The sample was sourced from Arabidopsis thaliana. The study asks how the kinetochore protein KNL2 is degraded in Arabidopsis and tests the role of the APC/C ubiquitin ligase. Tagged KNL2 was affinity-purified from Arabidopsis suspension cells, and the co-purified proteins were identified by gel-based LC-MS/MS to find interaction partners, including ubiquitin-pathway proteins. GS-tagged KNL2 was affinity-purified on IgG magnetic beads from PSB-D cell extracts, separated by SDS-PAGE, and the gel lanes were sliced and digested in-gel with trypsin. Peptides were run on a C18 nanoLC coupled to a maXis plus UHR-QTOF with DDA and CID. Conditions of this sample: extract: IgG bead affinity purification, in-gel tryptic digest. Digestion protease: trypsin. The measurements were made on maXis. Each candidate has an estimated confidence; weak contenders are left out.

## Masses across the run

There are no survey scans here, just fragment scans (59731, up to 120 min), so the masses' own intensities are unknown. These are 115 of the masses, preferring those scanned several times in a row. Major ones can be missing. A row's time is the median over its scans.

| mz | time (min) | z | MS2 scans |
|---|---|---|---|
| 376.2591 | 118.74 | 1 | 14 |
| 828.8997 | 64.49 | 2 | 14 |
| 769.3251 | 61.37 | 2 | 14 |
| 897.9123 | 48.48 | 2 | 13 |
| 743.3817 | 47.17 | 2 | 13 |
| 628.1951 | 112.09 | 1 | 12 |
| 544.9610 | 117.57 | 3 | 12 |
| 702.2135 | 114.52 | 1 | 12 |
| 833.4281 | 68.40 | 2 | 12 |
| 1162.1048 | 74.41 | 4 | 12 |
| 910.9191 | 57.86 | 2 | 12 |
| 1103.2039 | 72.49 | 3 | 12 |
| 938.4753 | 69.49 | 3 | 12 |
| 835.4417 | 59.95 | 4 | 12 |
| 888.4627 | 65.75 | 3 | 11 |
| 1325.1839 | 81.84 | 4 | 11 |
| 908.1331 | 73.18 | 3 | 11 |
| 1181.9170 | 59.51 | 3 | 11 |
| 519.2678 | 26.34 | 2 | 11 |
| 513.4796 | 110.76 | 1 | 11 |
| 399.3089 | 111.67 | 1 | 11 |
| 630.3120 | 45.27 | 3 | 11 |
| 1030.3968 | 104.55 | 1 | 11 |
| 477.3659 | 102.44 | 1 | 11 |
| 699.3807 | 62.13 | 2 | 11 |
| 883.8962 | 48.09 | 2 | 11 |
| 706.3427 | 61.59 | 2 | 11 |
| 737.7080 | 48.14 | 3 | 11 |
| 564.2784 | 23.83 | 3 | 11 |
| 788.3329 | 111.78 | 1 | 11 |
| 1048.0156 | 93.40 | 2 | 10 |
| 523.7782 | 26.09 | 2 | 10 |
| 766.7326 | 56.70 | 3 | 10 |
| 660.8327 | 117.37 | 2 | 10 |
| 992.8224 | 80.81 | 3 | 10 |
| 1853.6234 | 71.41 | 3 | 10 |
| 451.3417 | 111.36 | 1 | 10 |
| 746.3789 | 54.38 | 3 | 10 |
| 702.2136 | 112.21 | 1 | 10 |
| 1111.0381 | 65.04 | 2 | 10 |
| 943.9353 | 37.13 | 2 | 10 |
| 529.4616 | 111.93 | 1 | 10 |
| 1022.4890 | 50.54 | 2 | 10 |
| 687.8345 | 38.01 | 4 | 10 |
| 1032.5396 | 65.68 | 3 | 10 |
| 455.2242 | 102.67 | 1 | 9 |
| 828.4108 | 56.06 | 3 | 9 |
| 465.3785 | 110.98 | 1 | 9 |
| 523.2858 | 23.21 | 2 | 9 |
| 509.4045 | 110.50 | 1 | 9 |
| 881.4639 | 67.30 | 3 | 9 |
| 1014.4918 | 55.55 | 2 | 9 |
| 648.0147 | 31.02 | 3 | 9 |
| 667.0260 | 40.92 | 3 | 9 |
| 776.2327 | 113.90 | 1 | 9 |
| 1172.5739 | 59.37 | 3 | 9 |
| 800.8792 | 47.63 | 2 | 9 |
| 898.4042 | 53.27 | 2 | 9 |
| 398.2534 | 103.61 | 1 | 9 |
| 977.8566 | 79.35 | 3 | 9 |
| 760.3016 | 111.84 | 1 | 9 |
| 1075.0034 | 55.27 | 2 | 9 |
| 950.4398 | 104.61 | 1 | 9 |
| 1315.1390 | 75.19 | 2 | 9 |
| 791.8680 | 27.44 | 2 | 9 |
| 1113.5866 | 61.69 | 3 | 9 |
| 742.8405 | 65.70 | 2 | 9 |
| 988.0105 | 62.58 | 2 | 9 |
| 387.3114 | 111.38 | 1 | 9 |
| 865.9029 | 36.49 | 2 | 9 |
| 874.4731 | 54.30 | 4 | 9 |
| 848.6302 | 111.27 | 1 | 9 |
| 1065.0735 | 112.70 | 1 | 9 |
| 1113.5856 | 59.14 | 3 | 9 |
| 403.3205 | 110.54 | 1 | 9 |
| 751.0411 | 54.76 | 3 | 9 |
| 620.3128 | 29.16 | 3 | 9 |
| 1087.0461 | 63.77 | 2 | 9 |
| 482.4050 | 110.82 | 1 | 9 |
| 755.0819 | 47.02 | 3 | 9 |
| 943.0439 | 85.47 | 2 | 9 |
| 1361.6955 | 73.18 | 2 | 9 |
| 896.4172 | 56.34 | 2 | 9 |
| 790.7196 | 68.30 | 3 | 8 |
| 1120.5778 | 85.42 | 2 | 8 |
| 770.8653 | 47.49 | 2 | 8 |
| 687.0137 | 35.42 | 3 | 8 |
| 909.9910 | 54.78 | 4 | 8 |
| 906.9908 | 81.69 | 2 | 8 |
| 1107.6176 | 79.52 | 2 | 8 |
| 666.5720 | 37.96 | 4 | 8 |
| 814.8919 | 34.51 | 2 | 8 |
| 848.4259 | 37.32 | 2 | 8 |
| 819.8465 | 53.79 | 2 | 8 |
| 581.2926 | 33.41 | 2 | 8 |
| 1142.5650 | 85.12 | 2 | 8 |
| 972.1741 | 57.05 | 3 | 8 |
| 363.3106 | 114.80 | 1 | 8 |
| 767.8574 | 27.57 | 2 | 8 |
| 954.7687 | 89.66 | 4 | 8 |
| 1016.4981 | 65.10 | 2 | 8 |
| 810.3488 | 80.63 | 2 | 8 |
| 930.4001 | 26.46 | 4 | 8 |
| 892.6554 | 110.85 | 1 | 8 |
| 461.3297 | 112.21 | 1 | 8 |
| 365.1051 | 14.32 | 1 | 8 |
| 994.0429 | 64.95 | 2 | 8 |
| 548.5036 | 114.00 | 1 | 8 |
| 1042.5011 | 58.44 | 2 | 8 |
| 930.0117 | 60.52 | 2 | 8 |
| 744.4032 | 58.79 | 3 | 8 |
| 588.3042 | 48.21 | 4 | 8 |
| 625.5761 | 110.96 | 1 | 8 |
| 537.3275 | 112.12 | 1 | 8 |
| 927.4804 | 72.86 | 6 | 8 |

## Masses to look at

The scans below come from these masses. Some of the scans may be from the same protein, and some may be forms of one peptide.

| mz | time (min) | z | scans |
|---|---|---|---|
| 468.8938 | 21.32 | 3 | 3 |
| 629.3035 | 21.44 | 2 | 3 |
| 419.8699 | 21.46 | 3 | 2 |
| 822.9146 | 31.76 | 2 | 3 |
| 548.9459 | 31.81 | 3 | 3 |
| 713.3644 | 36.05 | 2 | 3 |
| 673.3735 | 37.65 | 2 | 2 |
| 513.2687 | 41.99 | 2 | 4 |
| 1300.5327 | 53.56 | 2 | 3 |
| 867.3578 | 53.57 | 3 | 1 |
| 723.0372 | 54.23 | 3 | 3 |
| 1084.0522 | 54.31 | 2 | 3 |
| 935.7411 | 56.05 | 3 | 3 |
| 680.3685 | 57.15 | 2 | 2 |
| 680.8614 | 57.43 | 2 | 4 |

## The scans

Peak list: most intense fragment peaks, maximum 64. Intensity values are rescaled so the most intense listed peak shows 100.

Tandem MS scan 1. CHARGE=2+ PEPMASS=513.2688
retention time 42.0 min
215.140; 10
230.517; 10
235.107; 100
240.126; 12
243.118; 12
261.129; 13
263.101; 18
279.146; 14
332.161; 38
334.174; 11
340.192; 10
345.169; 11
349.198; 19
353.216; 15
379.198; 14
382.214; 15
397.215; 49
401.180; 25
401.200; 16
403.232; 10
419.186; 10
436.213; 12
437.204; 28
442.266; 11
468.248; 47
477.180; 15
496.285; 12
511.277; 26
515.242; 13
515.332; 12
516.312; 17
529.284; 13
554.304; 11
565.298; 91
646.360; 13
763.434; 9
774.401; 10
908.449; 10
Peak assignments: 235.11 is a2; 565.30 is y5; 397.22 is y3; 468.25 is y4; 332.16 is PAY internal; 263.10 is b2; 382.21 is y7^2; 379.20 is y3-18; 646.36 is y6-18; 334.17 is a3; 763.43 is y7
Proposed sequence: DFVVPAYSK (almost certain, 98%)

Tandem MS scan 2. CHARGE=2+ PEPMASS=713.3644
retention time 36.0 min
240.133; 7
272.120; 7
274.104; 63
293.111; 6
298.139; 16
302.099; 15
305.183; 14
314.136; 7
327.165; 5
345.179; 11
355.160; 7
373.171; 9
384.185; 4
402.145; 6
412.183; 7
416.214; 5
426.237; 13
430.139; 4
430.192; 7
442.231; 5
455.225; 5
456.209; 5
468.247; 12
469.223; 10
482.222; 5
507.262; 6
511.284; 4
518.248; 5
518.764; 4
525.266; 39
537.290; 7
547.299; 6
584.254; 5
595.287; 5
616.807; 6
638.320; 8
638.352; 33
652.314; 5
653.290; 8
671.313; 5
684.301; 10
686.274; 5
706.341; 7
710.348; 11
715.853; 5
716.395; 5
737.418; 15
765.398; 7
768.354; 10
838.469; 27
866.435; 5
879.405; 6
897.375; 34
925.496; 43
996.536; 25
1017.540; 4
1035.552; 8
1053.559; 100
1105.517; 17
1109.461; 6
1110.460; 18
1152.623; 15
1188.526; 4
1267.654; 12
Peak assignments: 1053.56 is y11; 274.10 is b3; 925.50 is y9; 525.27 is y5; 638.35 is y6; 838.47 is y8; 996.54 is y10; 737.42 is y7; 1152.62 is y12; 305.18 is y3; 1267.65 is y13; 468.25 is y4; 345.18 is a4; 373.17 is b4; 1035.55 is y11-18; 412.18 is b5-18; 355.16 is b4-18; 430.19 is b5; 507.26 is y5-18; 518.76 is y11-17^2
Proposed sequence: SADVGASTVIGYGTK (almost certain, 99%)

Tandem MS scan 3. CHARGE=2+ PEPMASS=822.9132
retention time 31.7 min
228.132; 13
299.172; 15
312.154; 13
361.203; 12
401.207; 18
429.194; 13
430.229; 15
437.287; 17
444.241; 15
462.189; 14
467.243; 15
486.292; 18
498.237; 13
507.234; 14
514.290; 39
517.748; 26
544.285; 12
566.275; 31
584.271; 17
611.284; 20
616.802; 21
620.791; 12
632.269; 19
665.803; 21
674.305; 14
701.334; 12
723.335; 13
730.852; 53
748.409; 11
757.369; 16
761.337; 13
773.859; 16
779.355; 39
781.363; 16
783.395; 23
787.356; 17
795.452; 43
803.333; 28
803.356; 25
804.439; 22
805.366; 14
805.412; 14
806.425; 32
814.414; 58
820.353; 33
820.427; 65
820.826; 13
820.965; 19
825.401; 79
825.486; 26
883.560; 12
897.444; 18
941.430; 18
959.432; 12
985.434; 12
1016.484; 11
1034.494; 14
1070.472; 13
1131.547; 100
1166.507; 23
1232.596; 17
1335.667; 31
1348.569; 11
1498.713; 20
Peak assignments: 1131.55 is y10; 814.41 is precursor-17^2; 730.85 is y13^2; 514.29 is b5; 1335.67 is b13; 566.28 is y10^2; 517.75 is y9^2; 783.40 is y7; 616.80 is y11^2; 665.80 is y12-17^2; 1498.71 is b14; 897.44 is y8; 401.21 is ALDT internal; 486.29 is a5; 1232.60 is y11; 757.37 is y14-18^2; 674.31 is y12^2; 1034.49 is y9; 1016.48 is y9-18; 748.41 is b7
Proposed sequence: LALDTPHNSGSELYK (almost certain, 99%)

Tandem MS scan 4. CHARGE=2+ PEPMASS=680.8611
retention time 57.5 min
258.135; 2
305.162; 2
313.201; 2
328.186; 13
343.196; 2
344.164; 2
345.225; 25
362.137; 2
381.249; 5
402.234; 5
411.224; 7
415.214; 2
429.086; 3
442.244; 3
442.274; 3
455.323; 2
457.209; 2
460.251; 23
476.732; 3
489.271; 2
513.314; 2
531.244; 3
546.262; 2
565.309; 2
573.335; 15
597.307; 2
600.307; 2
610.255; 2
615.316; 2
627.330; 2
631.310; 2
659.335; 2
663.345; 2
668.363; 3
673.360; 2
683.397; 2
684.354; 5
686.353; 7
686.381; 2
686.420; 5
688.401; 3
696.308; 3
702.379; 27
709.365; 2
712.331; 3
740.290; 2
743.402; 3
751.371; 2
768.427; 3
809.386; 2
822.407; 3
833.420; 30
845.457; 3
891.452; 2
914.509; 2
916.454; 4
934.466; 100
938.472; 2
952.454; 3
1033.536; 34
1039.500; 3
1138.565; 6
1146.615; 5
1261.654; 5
Peak assignments: 934.47 is y8; 1033.54 is y9; 833.42 is y7; 702.38 is y6; 345.23 is y3; 460.25 is y4; 573.34 is y5; 328.19 is b3; 1146.62 is y10; 1261.65 is y11; 916.45 is y8-18; 442.24 is y4-18; 362.14 is TME internal; 659.34 is b6
Proposed sequence: VDLVTMEIN[Deamidated]GLR (almost certain, 99%)

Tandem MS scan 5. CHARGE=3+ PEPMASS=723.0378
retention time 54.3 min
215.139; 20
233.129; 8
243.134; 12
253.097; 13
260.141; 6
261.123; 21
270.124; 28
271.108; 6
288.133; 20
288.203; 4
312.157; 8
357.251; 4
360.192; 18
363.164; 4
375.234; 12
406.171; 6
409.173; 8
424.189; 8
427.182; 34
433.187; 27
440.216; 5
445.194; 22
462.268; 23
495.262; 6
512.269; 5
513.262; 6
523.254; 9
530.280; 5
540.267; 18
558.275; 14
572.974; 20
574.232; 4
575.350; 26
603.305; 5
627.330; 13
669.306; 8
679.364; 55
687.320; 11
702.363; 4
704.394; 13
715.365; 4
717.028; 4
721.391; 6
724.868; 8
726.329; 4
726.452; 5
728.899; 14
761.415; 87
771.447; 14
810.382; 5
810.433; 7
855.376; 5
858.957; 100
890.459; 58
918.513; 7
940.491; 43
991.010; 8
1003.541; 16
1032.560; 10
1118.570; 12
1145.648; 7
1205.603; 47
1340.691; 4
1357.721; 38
Peak assignments: 858.96 is y15^2; 679.36 is y12^2; 940.49 is y16^2; 1357.72 is y12; 270.12 is b2-18; 433.19 is b3-18; 288.13 is b2; 572.97 is y15^3; 360.19 is PYV internal; 728.90 is y13^2; 771.45 is y7; 627.33 is y16^3; 1032.56 is y9; 523.25 is YPYV internal; 424.19 is YPY internal; 991.01 is y17^2; 312.16 is VPD internal; 810.43 is y14^2; 1145.65 is y10; 918.51 is y8; 260.14 is a2; 406.17 is NFSG internal; 440.22 is PDIN internal; 810.38 is b6; 1340.69 is y12-17; 717.03 is precursor-18^3; 357.25 is y3
Proposed sequence: WTYPYVPDINFSGNRPLK (almost certain, 99%)

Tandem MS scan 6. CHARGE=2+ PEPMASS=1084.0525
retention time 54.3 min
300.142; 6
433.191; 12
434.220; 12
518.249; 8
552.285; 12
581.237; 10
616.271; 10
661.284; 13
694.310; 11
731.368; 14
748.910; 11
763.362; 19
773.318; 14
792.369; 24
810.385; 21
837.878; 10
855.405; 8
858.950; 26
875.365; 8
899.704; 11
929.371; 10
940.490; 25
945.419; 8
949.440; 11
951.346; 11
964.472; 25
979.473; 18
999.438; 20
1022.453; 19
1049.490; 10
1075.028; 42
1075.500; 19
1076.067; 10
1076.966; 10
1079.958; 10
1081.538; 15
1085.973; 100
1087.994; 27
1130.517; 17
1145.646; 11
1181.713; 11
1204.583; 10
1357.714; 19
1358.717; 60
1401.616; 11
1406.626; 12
Same neutral mass as scan 5, in a different charge state and at about the same time. Recurring here: scan 5's b6, y10, y12, y15^2 and y16^2.
Peak assignments: 1075.03 is precursor-18^2; 858.95 is y15^2; 940.49 is y16^2; 792.37 is b6-18; 810.39 is b6; 1357.71 is y12; 1022.45 is b8; 433.19 is b3-18; 1145.65 is y10
Proposed sequence: WTYPYVPDINFSGNRPLK (about even, 60%)

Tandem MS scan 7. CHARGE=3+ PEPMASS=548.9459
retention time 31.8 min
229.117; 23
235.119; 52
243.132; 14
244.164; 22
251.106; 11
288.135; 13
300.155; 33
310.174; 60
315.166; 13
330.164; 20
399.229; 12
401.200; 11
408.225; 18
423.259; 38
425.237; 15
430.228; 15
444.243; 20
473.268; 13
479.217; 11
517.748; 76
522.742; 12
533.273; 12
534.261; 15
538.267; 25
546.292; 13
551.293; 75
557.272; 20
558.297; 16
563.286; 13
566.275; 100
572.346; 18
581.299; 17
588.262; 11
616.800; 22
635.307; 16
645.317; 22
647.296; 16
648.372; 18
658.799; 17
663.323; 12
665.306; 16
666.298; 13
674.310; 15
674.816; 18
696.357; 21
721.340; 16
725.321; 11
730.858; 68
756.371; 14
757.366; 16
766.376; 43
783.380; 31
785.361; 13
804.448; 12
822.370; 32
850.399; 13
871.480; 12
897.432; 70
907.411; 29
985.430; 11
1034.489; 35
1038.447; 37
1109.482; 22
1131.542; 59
The same neutral mass as scan 3, in a different charge state and at about the same time. Shared peaks include scan 3's y8, y9, y9^2, y10, y10^2, y11^2, y12^2 and y13^2.
Peak assignments: 566.28 is y10^2; 517.75 is y9^2; 897.43 is y8; 730.86 is y13^2; 310.17 is y2; 1131.54 is y10; 235.12 is PH internal; 766.38 is y14^2; 423.26 is y3; 1034.49 is y9; 300.16 is ALD internal; 783.38 is y7; 538.27 is b11-18^2; 229.12 is LD internal; 616.80 is y11^2; 696.36 is y6; 330.16 is LDT internal; 557.27 is y10-18^2; 674.82 is y12^2 M+1; 757.37 is y14-18^2; 665.31 is y12-18^2; 674.31 is y12^2; 243.13 is EL internal; 401.20 is ALDT internal
Proposed sequence: LALDTPHNSGSELYK (almost certain, 99%)

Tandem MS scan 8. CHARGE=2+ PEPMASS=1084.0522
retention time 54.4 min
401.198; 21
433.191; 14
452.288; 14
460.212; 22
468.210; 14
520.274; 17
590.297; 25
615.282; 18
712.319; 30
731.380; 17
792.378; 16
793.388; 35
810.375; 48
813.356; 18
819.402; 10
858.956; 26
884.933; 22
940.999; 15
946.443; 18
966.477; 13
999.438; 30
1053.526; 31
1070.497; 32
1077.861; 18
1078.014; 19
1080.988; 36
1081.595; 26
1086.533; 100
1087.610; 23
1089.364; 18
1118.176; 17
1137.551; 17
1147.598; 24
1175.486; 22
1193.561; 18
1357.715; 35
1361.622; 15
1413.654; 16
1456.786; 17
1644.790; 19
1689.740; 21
The same neutral mass as scan 5, in a different charge state and at about the same time. The peaks in common include that scan's b6, y12 and y15^2.
Peak assignments: 810.38 is b6; 1357.72 is y12; 858.96 is y15^2; 1456.79 is y13; 792.38 is b6-18; 433.19 is b3-18
Proposed sequence: WTYPYVPDINFSGNRPLK (about even, 60%)

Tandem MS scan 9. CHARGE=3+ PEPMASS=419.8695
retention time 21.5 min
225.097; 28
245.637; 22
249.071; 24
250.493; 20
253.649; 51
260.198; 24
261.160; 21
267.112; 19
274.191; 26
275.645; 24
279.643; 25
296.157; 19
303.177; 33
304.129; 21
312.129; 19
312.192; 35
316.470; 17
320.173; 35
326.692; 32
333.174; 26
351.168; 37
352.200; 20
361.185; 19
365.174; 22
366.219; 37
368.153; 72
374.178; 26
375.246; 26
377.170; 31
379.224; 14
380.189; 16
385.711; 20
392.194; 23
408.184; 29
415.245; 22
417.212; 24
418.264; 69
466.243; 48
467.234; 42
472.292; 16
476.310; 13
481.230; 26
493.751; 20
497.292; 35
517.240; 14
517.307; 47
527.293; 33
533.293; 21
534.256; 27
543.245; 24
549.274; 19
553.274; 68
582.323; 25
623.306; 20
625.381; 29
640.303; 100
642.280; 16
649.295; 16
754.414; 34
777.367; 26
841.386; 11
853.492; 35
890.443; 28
Peak assignments: 640.30 is y6; 368.15 is b3; 553.27 is y5; 466.24 is y4; 303.18 is y3; 890.44 is y8; 777.37 is y7; 312.13 is HSS internal
Proposed sequence: THEIHSSYAGR (almost certain, 99%)

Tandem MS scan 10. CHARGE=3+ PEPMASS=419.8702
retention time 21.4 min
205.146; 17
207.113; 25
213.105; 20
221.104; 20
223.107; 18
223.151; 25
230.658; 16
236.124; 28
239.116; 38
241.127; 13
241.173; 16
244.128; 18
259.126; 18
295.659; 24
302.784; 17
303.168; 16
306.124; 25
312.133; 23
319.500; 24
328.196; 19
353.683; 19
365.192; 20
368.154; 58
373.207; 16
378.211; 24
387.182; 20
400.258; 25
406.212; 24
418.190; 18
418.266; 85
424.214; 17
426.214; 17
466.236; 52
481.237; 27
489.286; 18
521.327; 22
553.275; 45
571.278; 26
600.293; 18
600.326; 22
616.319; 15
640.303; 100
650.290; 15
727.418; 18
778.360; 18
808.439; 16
Same precursor as scan 9 and at about the same time. Recurring here: scan 9's b3, y4, y5 and y6.
Peak assignments: 640.30 is y6; 368.15 is b3; 466.24 is y4; 553.28 is y5; 239.12 is b2; 481.24 is b4; 221.10 is b2-18; 600.29 is b5-18; 241.13 is b4^2
Proposed sequence: THEIHSSYAGR (almost certain, 99%)

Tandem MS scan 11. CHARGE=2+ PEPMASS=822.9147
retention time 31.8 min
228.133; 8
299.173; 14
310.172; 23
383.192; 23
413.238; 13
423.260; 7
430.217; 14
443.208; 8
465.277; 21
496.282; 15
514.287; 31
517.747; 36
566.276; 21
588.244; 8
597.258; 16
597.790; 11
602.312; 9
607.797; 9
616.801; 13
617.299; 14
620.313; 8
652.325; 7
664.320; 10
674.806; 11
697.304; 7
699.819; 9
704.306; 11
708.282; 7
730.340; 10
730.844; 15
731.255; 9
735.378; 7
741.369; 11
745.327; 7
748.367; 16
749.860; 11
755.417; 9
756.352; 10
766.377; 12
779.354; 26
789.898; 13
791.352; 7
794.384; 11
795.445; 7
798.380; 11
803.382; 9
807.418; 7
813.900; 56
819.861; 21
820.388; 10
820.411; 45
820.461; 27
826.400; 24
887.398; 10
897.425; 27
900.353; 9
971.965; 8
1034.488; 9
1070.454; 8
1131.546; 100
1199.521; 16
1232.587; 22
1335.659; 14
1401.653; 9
The same neutral mass as scan 7, in a different charge state and at about the same time. The peaks in common include scan 7's y8, y9, y9^2, y10, y10^2, y11^2, y13^2 and y14^2.
Peak assignments: 1131.55 is y10; 813.90 is precursor-18^2; 517.75 is y9^2; 514.29 is b5; 897.43 is y8; 383.19 is y7-18^2; 310.17 is y2; 1232.59 is y11; 566.28 is y10^2; 496.28 is b5-18; 730.84 is y13^2; 1335.66 is b13; 617.30 is y11^2 M+1; 413.24 is b4; 616.80 is y11^2; 766.38 is y14^2; 749.86 is b14^2; 607.80 is y11-18^2; 1034.49 is y9; 423.26 is y3
Proposed sequence: LALDTPHNSGSELYK (almost certain, 99%)

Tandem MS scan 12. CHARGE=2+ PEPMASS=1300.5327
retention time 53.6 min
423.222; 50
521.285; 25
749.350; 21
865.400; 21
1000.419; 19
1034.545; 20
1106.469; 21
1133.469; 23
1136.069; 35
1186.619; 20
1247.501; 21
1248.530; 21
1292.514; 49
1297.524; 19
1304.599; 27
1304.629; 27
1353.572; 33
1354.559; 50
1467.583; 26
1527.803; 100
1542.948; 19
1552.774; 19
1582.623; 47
Peak assignments: 423.22 is y3; 1582.62 is y12; 1353.57 is y10; 749.35 is y5; 1247.50 is b12; 1106.47 is y18^2; 1000.42 is b10-18
Proposed sequence: SDADSINTDVNDPNDDYYYFEK (about even, 60%)

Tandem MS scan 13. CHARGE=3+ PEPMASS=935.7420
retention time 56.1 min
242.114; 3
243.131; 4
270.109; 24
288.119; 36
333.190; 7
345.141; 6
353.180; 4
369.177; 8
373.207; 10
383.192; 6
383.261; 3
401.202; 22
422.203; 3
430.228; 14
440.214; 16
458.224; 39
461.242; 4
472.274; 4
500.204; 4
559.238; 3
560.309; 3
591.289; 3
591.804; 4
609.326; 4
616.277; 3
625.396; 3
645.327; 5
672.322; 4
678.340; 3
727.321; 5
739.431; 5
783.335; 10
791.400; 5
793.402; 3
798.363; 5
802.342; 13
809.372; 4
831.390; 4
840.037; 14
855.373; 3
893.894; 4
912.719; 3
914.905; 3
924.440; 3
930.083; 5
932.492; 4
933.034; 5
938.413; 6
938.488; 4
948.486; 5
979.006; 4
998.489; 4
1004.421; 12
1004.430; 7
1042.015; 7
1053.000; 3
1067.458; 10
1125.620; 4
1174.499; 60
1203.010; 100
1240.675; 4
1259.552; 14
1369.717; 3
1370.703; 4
Peak assignments: 1203.01 is y21^2; 1174.50 is y20^2; 458.22 is b5; 288.12 is b3; 270.11 is b3-18; 401.20 is b4; 440.21 is b5-18; 430.23 is a5; 1259.55 is y22^2; 840.04 is y22^3; 373.21 is a4; 1004.43 is y16^2; 333.19 is y2; 383.19 is b4-18; 345.14 is y5-17^2; 727.32 is b8; 798.36 is b9
Proposed sequence: ASELGPDGAGYIWEVC[Carbamidomethyl]EGAHDEEWK (highly likely, 90%)

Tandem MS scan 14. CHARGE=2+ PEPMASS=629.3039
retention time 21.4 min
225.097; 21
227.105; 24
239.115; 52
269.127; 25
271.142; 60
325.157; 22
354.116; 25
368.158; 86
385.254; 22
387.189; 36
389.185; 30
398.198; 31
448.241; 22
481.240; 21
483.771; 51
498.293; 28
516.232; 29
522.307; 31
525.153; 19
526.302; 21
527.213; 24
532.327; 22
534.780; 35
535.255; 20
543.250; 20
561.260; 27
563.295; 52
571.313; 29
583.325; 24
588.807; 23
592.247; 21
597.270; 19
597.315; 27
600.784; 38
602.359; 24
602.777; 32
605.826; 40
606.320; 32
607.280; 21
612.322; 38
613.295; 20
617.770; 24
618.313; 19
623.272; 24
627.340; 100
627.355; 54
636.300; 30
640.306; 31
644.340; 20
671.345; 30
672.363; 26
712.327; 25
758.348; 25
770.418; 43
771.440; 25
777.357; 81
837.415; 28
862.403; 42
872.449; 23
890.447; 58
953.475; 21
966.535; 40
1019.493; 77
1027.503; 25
Peak assignments: 368.16 is b3; 777.36 is y7; 1019.49 is y9; 890.45 is y8; 239.12 is b2; 640.31 is y6; 389.19 is y7^2; 623.27 is y6-17; 481.24 is b4; 535.26 is y5-18
Proposed sequence: THEIHSSYAGR (about even, 45%)

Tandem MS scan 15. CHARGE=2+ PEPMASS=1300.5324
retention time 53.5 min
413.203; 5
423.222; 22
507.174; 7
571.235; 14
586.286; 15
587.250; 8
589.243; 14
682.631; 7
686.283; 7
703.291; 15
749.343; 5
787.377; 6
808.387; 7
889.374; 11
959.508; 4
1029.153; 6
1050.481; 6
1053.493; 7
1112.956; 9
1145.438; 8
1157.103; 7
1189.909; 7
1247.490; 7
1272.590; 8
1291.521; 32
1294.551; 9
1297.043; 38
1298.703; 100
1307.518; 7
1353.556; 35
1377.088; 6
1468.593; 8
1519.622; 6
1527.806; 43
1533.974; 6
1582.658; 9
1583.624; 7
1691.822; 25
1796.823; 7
Peak assignments: 1353.56 is y10; 1291.52 is precursor-18^2; 423.22 is y3; 703.29 is b7; 586.29 is y4; 589.24 is b6; 571.24 is b6-18; 1582.66 is y12; 1468.59 is y11; 1247.49 is b12; 749.34 is y5
Proposed sequence: SDADSINTDVNDPNDDYYYFEK (highly likely, 90%)

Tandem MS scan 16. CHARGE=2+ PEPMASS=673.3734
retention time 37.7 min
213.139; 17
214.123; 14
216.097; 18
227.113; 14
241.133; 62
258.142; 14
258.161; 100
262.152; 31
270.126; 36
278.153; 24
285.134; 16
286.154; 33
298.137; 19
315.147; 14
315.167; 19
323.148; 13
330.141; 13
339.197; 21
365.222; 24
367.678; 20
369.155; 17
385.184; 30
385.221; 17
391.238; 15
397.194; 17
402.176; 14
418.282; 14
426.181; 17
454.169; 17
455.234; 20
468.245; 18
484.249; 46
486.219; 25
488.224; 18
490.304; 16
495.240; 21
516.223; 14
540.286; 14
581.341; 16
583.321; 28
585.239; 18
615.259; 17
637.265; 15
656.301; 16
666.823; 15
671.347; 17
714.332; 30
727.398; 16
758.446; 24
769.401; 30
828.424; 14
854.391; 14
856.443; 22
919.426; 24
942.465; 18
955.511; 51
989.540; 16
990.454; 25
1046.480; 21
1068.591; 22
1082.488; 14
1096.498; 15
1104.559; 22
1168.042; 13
Peak assignments: 955.51 is b8; 278.15 is y2; 856.44 is b7; 1068.59 is b9; 1104.56 is y9; 468.25 is b4-18; 490.30 is y4; 989.54 is y8; 727.40 is b6; 391.24 is y3
Proposed sequence: KIDEQIEVIMK (almost certain, 99%)

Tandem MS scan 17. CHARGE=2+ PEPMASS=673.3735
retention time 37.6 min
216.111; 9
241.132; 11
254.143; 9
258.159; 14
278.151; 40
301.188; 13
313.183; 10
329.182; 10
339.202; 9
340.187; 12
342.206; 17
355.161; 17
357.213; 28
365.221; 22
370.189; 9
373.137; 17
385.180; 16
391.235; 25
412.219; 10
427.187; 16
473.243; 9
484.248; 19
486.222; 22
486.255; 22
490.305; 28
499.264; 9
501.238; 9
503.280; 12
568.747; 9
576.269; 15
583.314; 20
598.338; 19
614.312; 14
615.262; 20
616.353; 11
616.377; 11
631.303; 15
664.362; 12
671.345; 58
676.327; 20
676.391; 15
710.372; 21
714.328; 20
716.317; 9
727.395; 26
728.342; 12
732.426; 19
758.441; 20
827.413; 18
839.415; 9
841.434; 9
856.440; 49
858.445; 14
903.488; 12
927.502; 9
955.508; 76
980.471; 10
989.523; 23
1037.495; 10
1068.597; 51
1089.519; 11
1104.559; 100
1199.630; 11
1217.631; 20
Same precursor as scan 16 and at about the same time. The peaks in common include that scan's b7, b8, b9, y2, y3, y4, y8 and y9.
Peak assignments: 1104.56 is y9; 955.51 is b8; 1068.60 is b9; 856.44 is b7; 278.15 is y2; 490.31 is y4; 357.21 is b3; 727.40 is b6; 391.24 is y3; 989.52 is y8; 486.26 is b4; 710.37 is b6-17; 1217.63 is y10; 732.43 is y6; 373.14 is DEQ internal; 614.31 is b5; 664.36 is precursor-18^2; 340.19 is b3-17; 1199.63 is b10; 839.42 is b7-17; 339.20 is b3-18; 473.24 is EVIM internal
Proposed sequence: KIDEQIEVIMK (almost certain, 99%)

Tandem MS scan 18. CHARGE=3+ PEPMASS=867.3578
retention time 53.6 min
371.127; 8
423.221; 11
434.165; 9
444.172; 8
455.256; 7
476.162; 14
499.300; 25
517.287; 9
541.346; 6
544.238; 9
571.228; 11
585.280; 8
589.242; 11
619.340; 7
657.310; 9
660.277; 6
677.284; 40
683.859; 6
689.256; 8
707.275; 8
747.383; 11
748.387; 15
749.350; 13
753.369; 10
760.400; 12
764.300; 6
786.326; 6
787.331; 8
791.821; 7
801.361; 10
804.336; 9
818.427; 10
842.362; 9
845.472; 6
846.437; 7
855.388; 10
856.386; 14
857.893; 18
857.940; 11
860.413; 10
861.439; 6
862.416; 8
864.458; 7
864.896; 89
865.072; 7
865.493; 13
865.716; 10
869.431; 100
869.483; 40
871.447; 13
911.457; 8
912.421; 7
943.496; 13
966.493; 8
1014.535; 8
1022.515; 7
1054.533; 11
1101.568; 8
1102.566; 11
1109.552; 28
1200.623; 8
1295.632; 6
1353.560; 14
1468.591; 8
Same neutral mass as scan 15, in a different charge state and at about the same time. Shared peaks include that scan's b6, y3, y5, y10 and y11.
Peak assignments: 677.28 is y10^2; 476.16 is b5; 1353.56 is y10; 749.35 is y5; 423.22 is y3; 589.24 is b6; 804.34 is b8; 1468.59 is y11; 791.82 is y12^2; 912.42 is y6; 786.33 is b8-18
Proposed sequence: SDADSINTDVNDPNDDYYYFEK (highly likely, 90%)

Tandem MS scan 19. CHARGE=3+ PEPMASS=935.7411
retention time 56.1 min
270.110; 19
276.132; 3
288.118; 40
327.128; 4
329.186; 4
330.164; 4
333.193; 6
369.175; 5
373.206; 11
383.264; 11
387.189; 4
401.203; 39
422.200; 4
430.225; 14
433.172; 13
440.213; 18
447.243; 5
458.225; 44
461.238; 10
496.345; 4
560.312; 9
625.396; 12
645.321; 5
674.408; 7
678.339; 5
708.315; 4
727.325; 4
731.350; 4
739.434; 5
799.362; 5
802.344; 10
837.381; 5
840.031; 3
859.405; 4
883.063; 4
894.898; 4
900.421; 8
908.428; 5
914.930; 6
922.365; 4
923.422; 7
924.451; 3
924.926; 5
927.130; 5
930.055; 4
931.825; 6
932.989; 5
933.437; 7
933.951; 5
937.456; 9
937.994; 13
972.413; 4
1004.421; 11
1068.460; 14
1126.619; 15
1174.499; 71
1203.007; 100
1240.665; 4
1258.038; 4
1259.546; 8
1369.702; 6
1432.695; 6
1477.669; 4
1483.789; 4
Same precursor as scan 13 and at about the same time. Shared peaks include scan 13's b4, b5, b8, y2, y16^2, y20^2, y21^2 and y22^2.
Peak assignments: 1203.01 is y21^2; 1174.50 is y20^2; 458.23 is b5; 288.12 is b3; 401.20 is b4; 270.11 is b3-18; 440.21 is b5-18; 1068.46 is y18^2; 373.21 is a4; 1004.42 is y16^2; 1259.55 is y22^2; 333.19 is y2; 330.16 is SEL internal; 727.33 is b8; 387.19 is SELG internal; 327.13 is GPDG internal
Proposed sequence: ASELGPDGAGYIWEVC[Carbamidomethyl]EGAHDEEWK (highly likely, 90%)

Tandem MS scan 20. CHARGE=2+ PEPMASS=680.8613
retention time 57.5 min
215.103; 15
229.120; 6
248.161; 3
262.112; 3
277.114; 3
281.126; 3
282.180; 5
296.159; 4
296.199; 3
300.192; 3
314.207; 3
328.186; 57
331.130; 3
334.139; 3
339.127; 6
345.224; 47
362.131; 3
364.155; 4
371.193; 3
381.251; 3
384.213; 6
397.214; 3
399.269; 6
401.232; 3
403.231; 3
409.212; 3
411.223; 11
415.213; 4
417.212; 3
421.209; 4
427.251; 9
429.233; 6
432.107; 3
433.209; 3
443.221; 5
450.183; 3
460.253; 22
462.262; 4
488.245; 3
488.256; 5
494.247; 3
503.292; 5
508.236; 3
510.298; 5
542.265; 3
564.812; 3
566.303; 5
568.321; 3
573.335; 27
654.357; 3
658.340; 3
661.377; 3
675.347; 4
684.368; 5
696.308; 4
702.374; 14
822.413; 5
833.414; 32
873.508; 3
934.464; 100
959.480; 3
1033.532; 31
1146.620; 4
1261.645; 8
The same precursor as scan 4 and at about the same time. Shared peaks include that scan's y4, y5, y6, y7, y8, y9, y10 and y11.
Peak assignments: 934.46 is y8; 328.19 is b3; 345.22 is y3; 833.41 is y7; 1033.53 is y9; 573.34 is y5; 460.25 is y4; 215.10 is b2; 702.37 is y6; 427.25 is b4; 1261.65 is y11; 429.23 is DLVT internal; 684.37 is y6-18; 443.22 is y4-17; 1146.62 is y10; 300.19 is a3; 296.20 is LVT-18 internal; 564.81 is y10-18^2; 314.21 is LVT internal; 417.21 is y7^2
Proposed sequence: VDLVTMEIN[Deamidated]GLR (almost certain, 99%)

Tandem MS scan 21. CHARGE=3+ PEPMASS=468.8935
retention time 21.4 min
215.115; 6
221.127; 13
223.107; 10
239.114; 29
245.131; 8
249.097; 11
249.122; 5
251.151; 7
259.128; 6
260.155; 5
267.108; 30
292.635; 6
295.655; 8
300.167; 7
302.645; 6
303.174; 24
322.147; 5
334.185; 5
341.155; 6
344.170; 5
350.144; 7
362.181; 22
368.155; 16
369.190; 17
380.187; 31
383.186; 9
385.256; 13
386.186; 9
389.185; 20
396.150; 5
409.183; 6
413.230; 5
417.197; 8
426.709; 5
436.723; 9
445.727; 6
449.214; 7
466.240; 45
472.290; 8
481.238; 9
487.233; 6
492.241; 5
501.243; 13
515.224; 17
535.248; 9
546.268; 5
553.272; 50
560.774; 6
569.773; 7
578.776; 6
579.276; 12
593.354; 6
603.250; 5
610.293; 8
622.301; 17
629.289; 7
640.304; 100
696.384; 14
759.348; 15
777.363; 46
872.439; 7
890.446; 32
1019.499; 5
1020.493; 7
Compared with scan 10, this peptide measures about 147.07 Da heavier. Shared peaks include scan 10's y4, y5 and y6. Moved by the same mass: that scan's b3 to 515.22 (b4 here).
Peak assignments: 640.30 is y6; 553.27 is y5; 777.36 is y7; 466.24 is y4; 890.45 is y8; 267.11 is HE internal; 239.11 is TH internal; 303.17 is y3; 389.19 is y7^2; 515.22 is b4; 368.16 is THE internal; 759.35 is y7-18; 501.24 is y9-18^2; 221.13 is a2; 249.10 is HE-18 internal; 436.72 is y8-18^2; 386.19 is y10^3; 383.19 is b6^2; 481.24 is THEI internal; 610.29 is b5-18; 449.21 is y4-17; 350.14 is THE-18 internal; 569.77 is y10-18^2; 251.15 is IH internal; 872.44 is y8-18; 215.12 is y2-17; 578.78 is y10^2; 445.73 is y8^2; 249.12 is b2
Proposed sequence: FTHEIHSSYAGR (almost certain, 99%)

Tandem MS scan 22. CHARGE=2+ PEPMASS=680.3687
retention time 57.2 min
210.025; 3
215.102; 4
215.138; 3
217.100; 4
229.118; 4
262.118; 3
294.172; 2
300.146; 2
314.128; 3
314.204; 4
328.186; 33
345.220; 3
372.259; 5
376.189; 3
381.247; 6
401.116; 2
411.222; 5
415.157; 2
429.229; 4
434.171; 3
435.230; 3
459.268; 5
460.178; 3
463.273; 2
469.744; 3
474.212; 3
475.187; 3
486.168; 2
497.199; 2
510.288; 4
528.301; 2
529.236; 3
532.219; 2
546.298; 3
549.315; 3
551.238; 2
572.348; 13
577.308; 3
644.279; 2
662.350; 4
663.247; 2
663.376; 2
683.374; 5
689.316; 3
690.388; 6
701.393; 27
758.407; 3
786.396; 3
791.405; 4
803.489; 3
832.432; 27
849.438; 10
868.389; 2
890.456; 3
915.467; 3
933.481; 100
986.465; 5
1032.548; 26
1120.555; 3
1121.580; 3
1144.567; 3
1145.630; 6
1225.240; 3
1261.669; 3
Relative to scan 4, the neutral mass is about 0.98 Da lighter. Recurring here: that scan's b3 and y3. Moved by the same mass: scan 4's y4 to 459.27, y5 to 572.35, y6 to 701.39, y7 to 832.43, y8 to 933.48.
Peak assignments: 933.48 is y8; 328.19 is b3; 701.39 is y6; 832.43 is y7; 1032.55 is y9; 572.35 is y5; 1145.63 is y10; 459.27 is y4; 510.29 is b5-18; 215.10 is b2; 314.20 is LVT internal; 229.12 is DL internal; 345.22 is y3; 915.47 is y8-18; 528.30 is b5
Proposed sequence: VDLVTMEINGLR (almost certain, 99%)

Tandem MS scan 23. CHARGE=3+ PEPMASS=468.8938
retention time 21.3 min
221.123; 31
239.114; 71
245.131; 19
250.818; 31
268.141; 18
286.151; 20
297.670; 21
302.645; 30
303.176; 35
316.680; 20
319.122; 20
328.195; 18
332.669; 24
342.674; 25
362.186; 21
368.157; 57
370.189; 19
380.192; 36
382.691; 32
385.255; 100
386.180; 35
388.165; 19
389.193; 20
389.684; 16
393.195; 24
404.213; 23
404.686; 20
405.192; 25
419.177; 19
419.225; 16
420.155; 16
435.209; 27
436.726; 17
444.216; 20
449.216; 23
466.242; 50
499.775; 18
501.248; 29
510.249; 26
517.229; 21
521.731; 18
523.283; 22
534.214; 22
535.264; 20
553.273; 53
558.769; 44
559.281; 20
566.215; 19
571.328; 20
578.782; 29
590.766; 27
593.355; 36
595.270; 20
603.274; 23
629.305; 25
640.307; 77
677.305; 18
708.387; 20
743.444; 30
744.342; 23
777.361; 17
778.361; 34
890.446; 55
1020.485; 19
Same precursor as scan 21 and at about the same time. The peaks in common include that scan's y3, y4, y5, y6, y7, y7^2, y8 and y10^2.
Peak assignments: 640.31 is y6; 368.16 is THE internal; 890.45 is y8; 553.27 is y5; 466.24 is y4; 380.19 is HEI internal; 303.18 is y3; 386.18 is b3; 578.78 is y10^2; 501.25 is y9-18^2; 510.25 is y9^2; 629.31 is y11^2; 449.22 is y4-17; 535.26 is y5-18; 286.15 is y3-17; 389.19 is y7^2; 436.73 is y8-18^2; 777.36 is y7
Proposed sequence: FTHEIHSSYAGR (almost certain, 99%)

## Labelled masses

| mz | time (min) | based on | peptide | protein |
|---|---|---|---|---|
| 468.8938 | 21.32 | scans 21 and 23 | FTHEIHSSYAGR | Translation initiation factor eIF2B subunit epsilon (A0A178W1Q6) |
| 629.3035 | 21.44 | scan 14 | THEIHSSYAGR (only a guess) | Translation initiation factor eIF2B subunit epsilon (A0A178W1Q6), if the peptide is right |
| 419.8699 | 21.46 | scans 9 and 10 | THEIHSSYAGR | Translation initiation factor eIF2B subunit epsilon (A0A178W1Q6) |
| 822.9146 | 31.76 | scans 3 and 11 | LALDTPHNSGSELYK | Translation initiation factor eIF2B subunit epsilon (A0A178W1Q6) |
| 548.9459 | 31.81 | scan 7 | LALDTPHNSGSELYK | Translation initiation factor eIF2B subunit epsilon (A0A178W1Q6) |
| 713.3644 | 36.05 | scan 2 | SADVGASTVIGYGTK | Translation initiation factor eIF2B subunit epsilon (A0A178W1Q6) |
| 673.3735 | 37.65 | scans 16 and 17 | KIDEQIEVIMK | Translation initiation factor eIF2B subunit epsilon (A0A178W1Q6) |
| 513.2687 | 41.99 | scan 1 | DFVVPAYSK | Translation initiation factor eIF2B subunit epsilon (A0A178W1Q6) |
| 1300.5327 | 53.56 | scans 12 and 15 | SDADSINTDVNDPNDDYYYFEK | Translation initiation factor eIF2B subunit epsilon (A0A178W1Q6) |
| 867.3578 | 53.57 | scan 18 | SDADSINTDVNDPNDDYYYFEK | Translation initiation factor eIF2B subunit epsilon (A0A178W1Q6) |
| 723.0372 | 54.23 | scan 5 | WTYPYVPDINFSGNRPLK | Translation initiation factor eIF2B subunit epsilon (A0A178W1Q6) |
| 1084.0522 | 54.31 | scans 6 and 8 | WTYPYVPDINFSGNRPLK (uncertain) | Translation initiation factor eIF2B subunit epsilon (A0A178W1Q6), if the peptide is right |
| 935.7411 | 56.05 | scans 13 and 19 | ASELGPDGAGYIWEVC[Carbamidomethyl]EGAHDEEWK | Translation initiation factor eIF2B subunit epsilon (A0A178W1Q6) |
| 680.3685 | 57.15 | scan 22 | VDLVTMEINGLR | Translation initiation factor eIF2B subunit epsilon (A0A178W1Q6) |
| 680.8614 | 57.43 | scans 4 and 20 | VDLVTMEIN[Deamidated]GLR | Translation initiation factor eIF2B subunit epsilon (A0A178W1Q6) |

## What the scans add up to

- Scans 1, 2, 3, 4, 5, 7, 9, 10, 11, 13, 15, 16, 17, 18, 19, 20, 21, 22 and 23: 10 peptides of Translation initiation factor eIF2B subunit epsilon (AXX17_At2g31540, A0A178W1Q6). These scans cover residues 277-288, 306-323, 340-354, 427-435, 475-499, 536-557, 573-584, 605-619 and 638-648 of its 729 residues. Scans 6, 8, 12 and 14 may belong here too.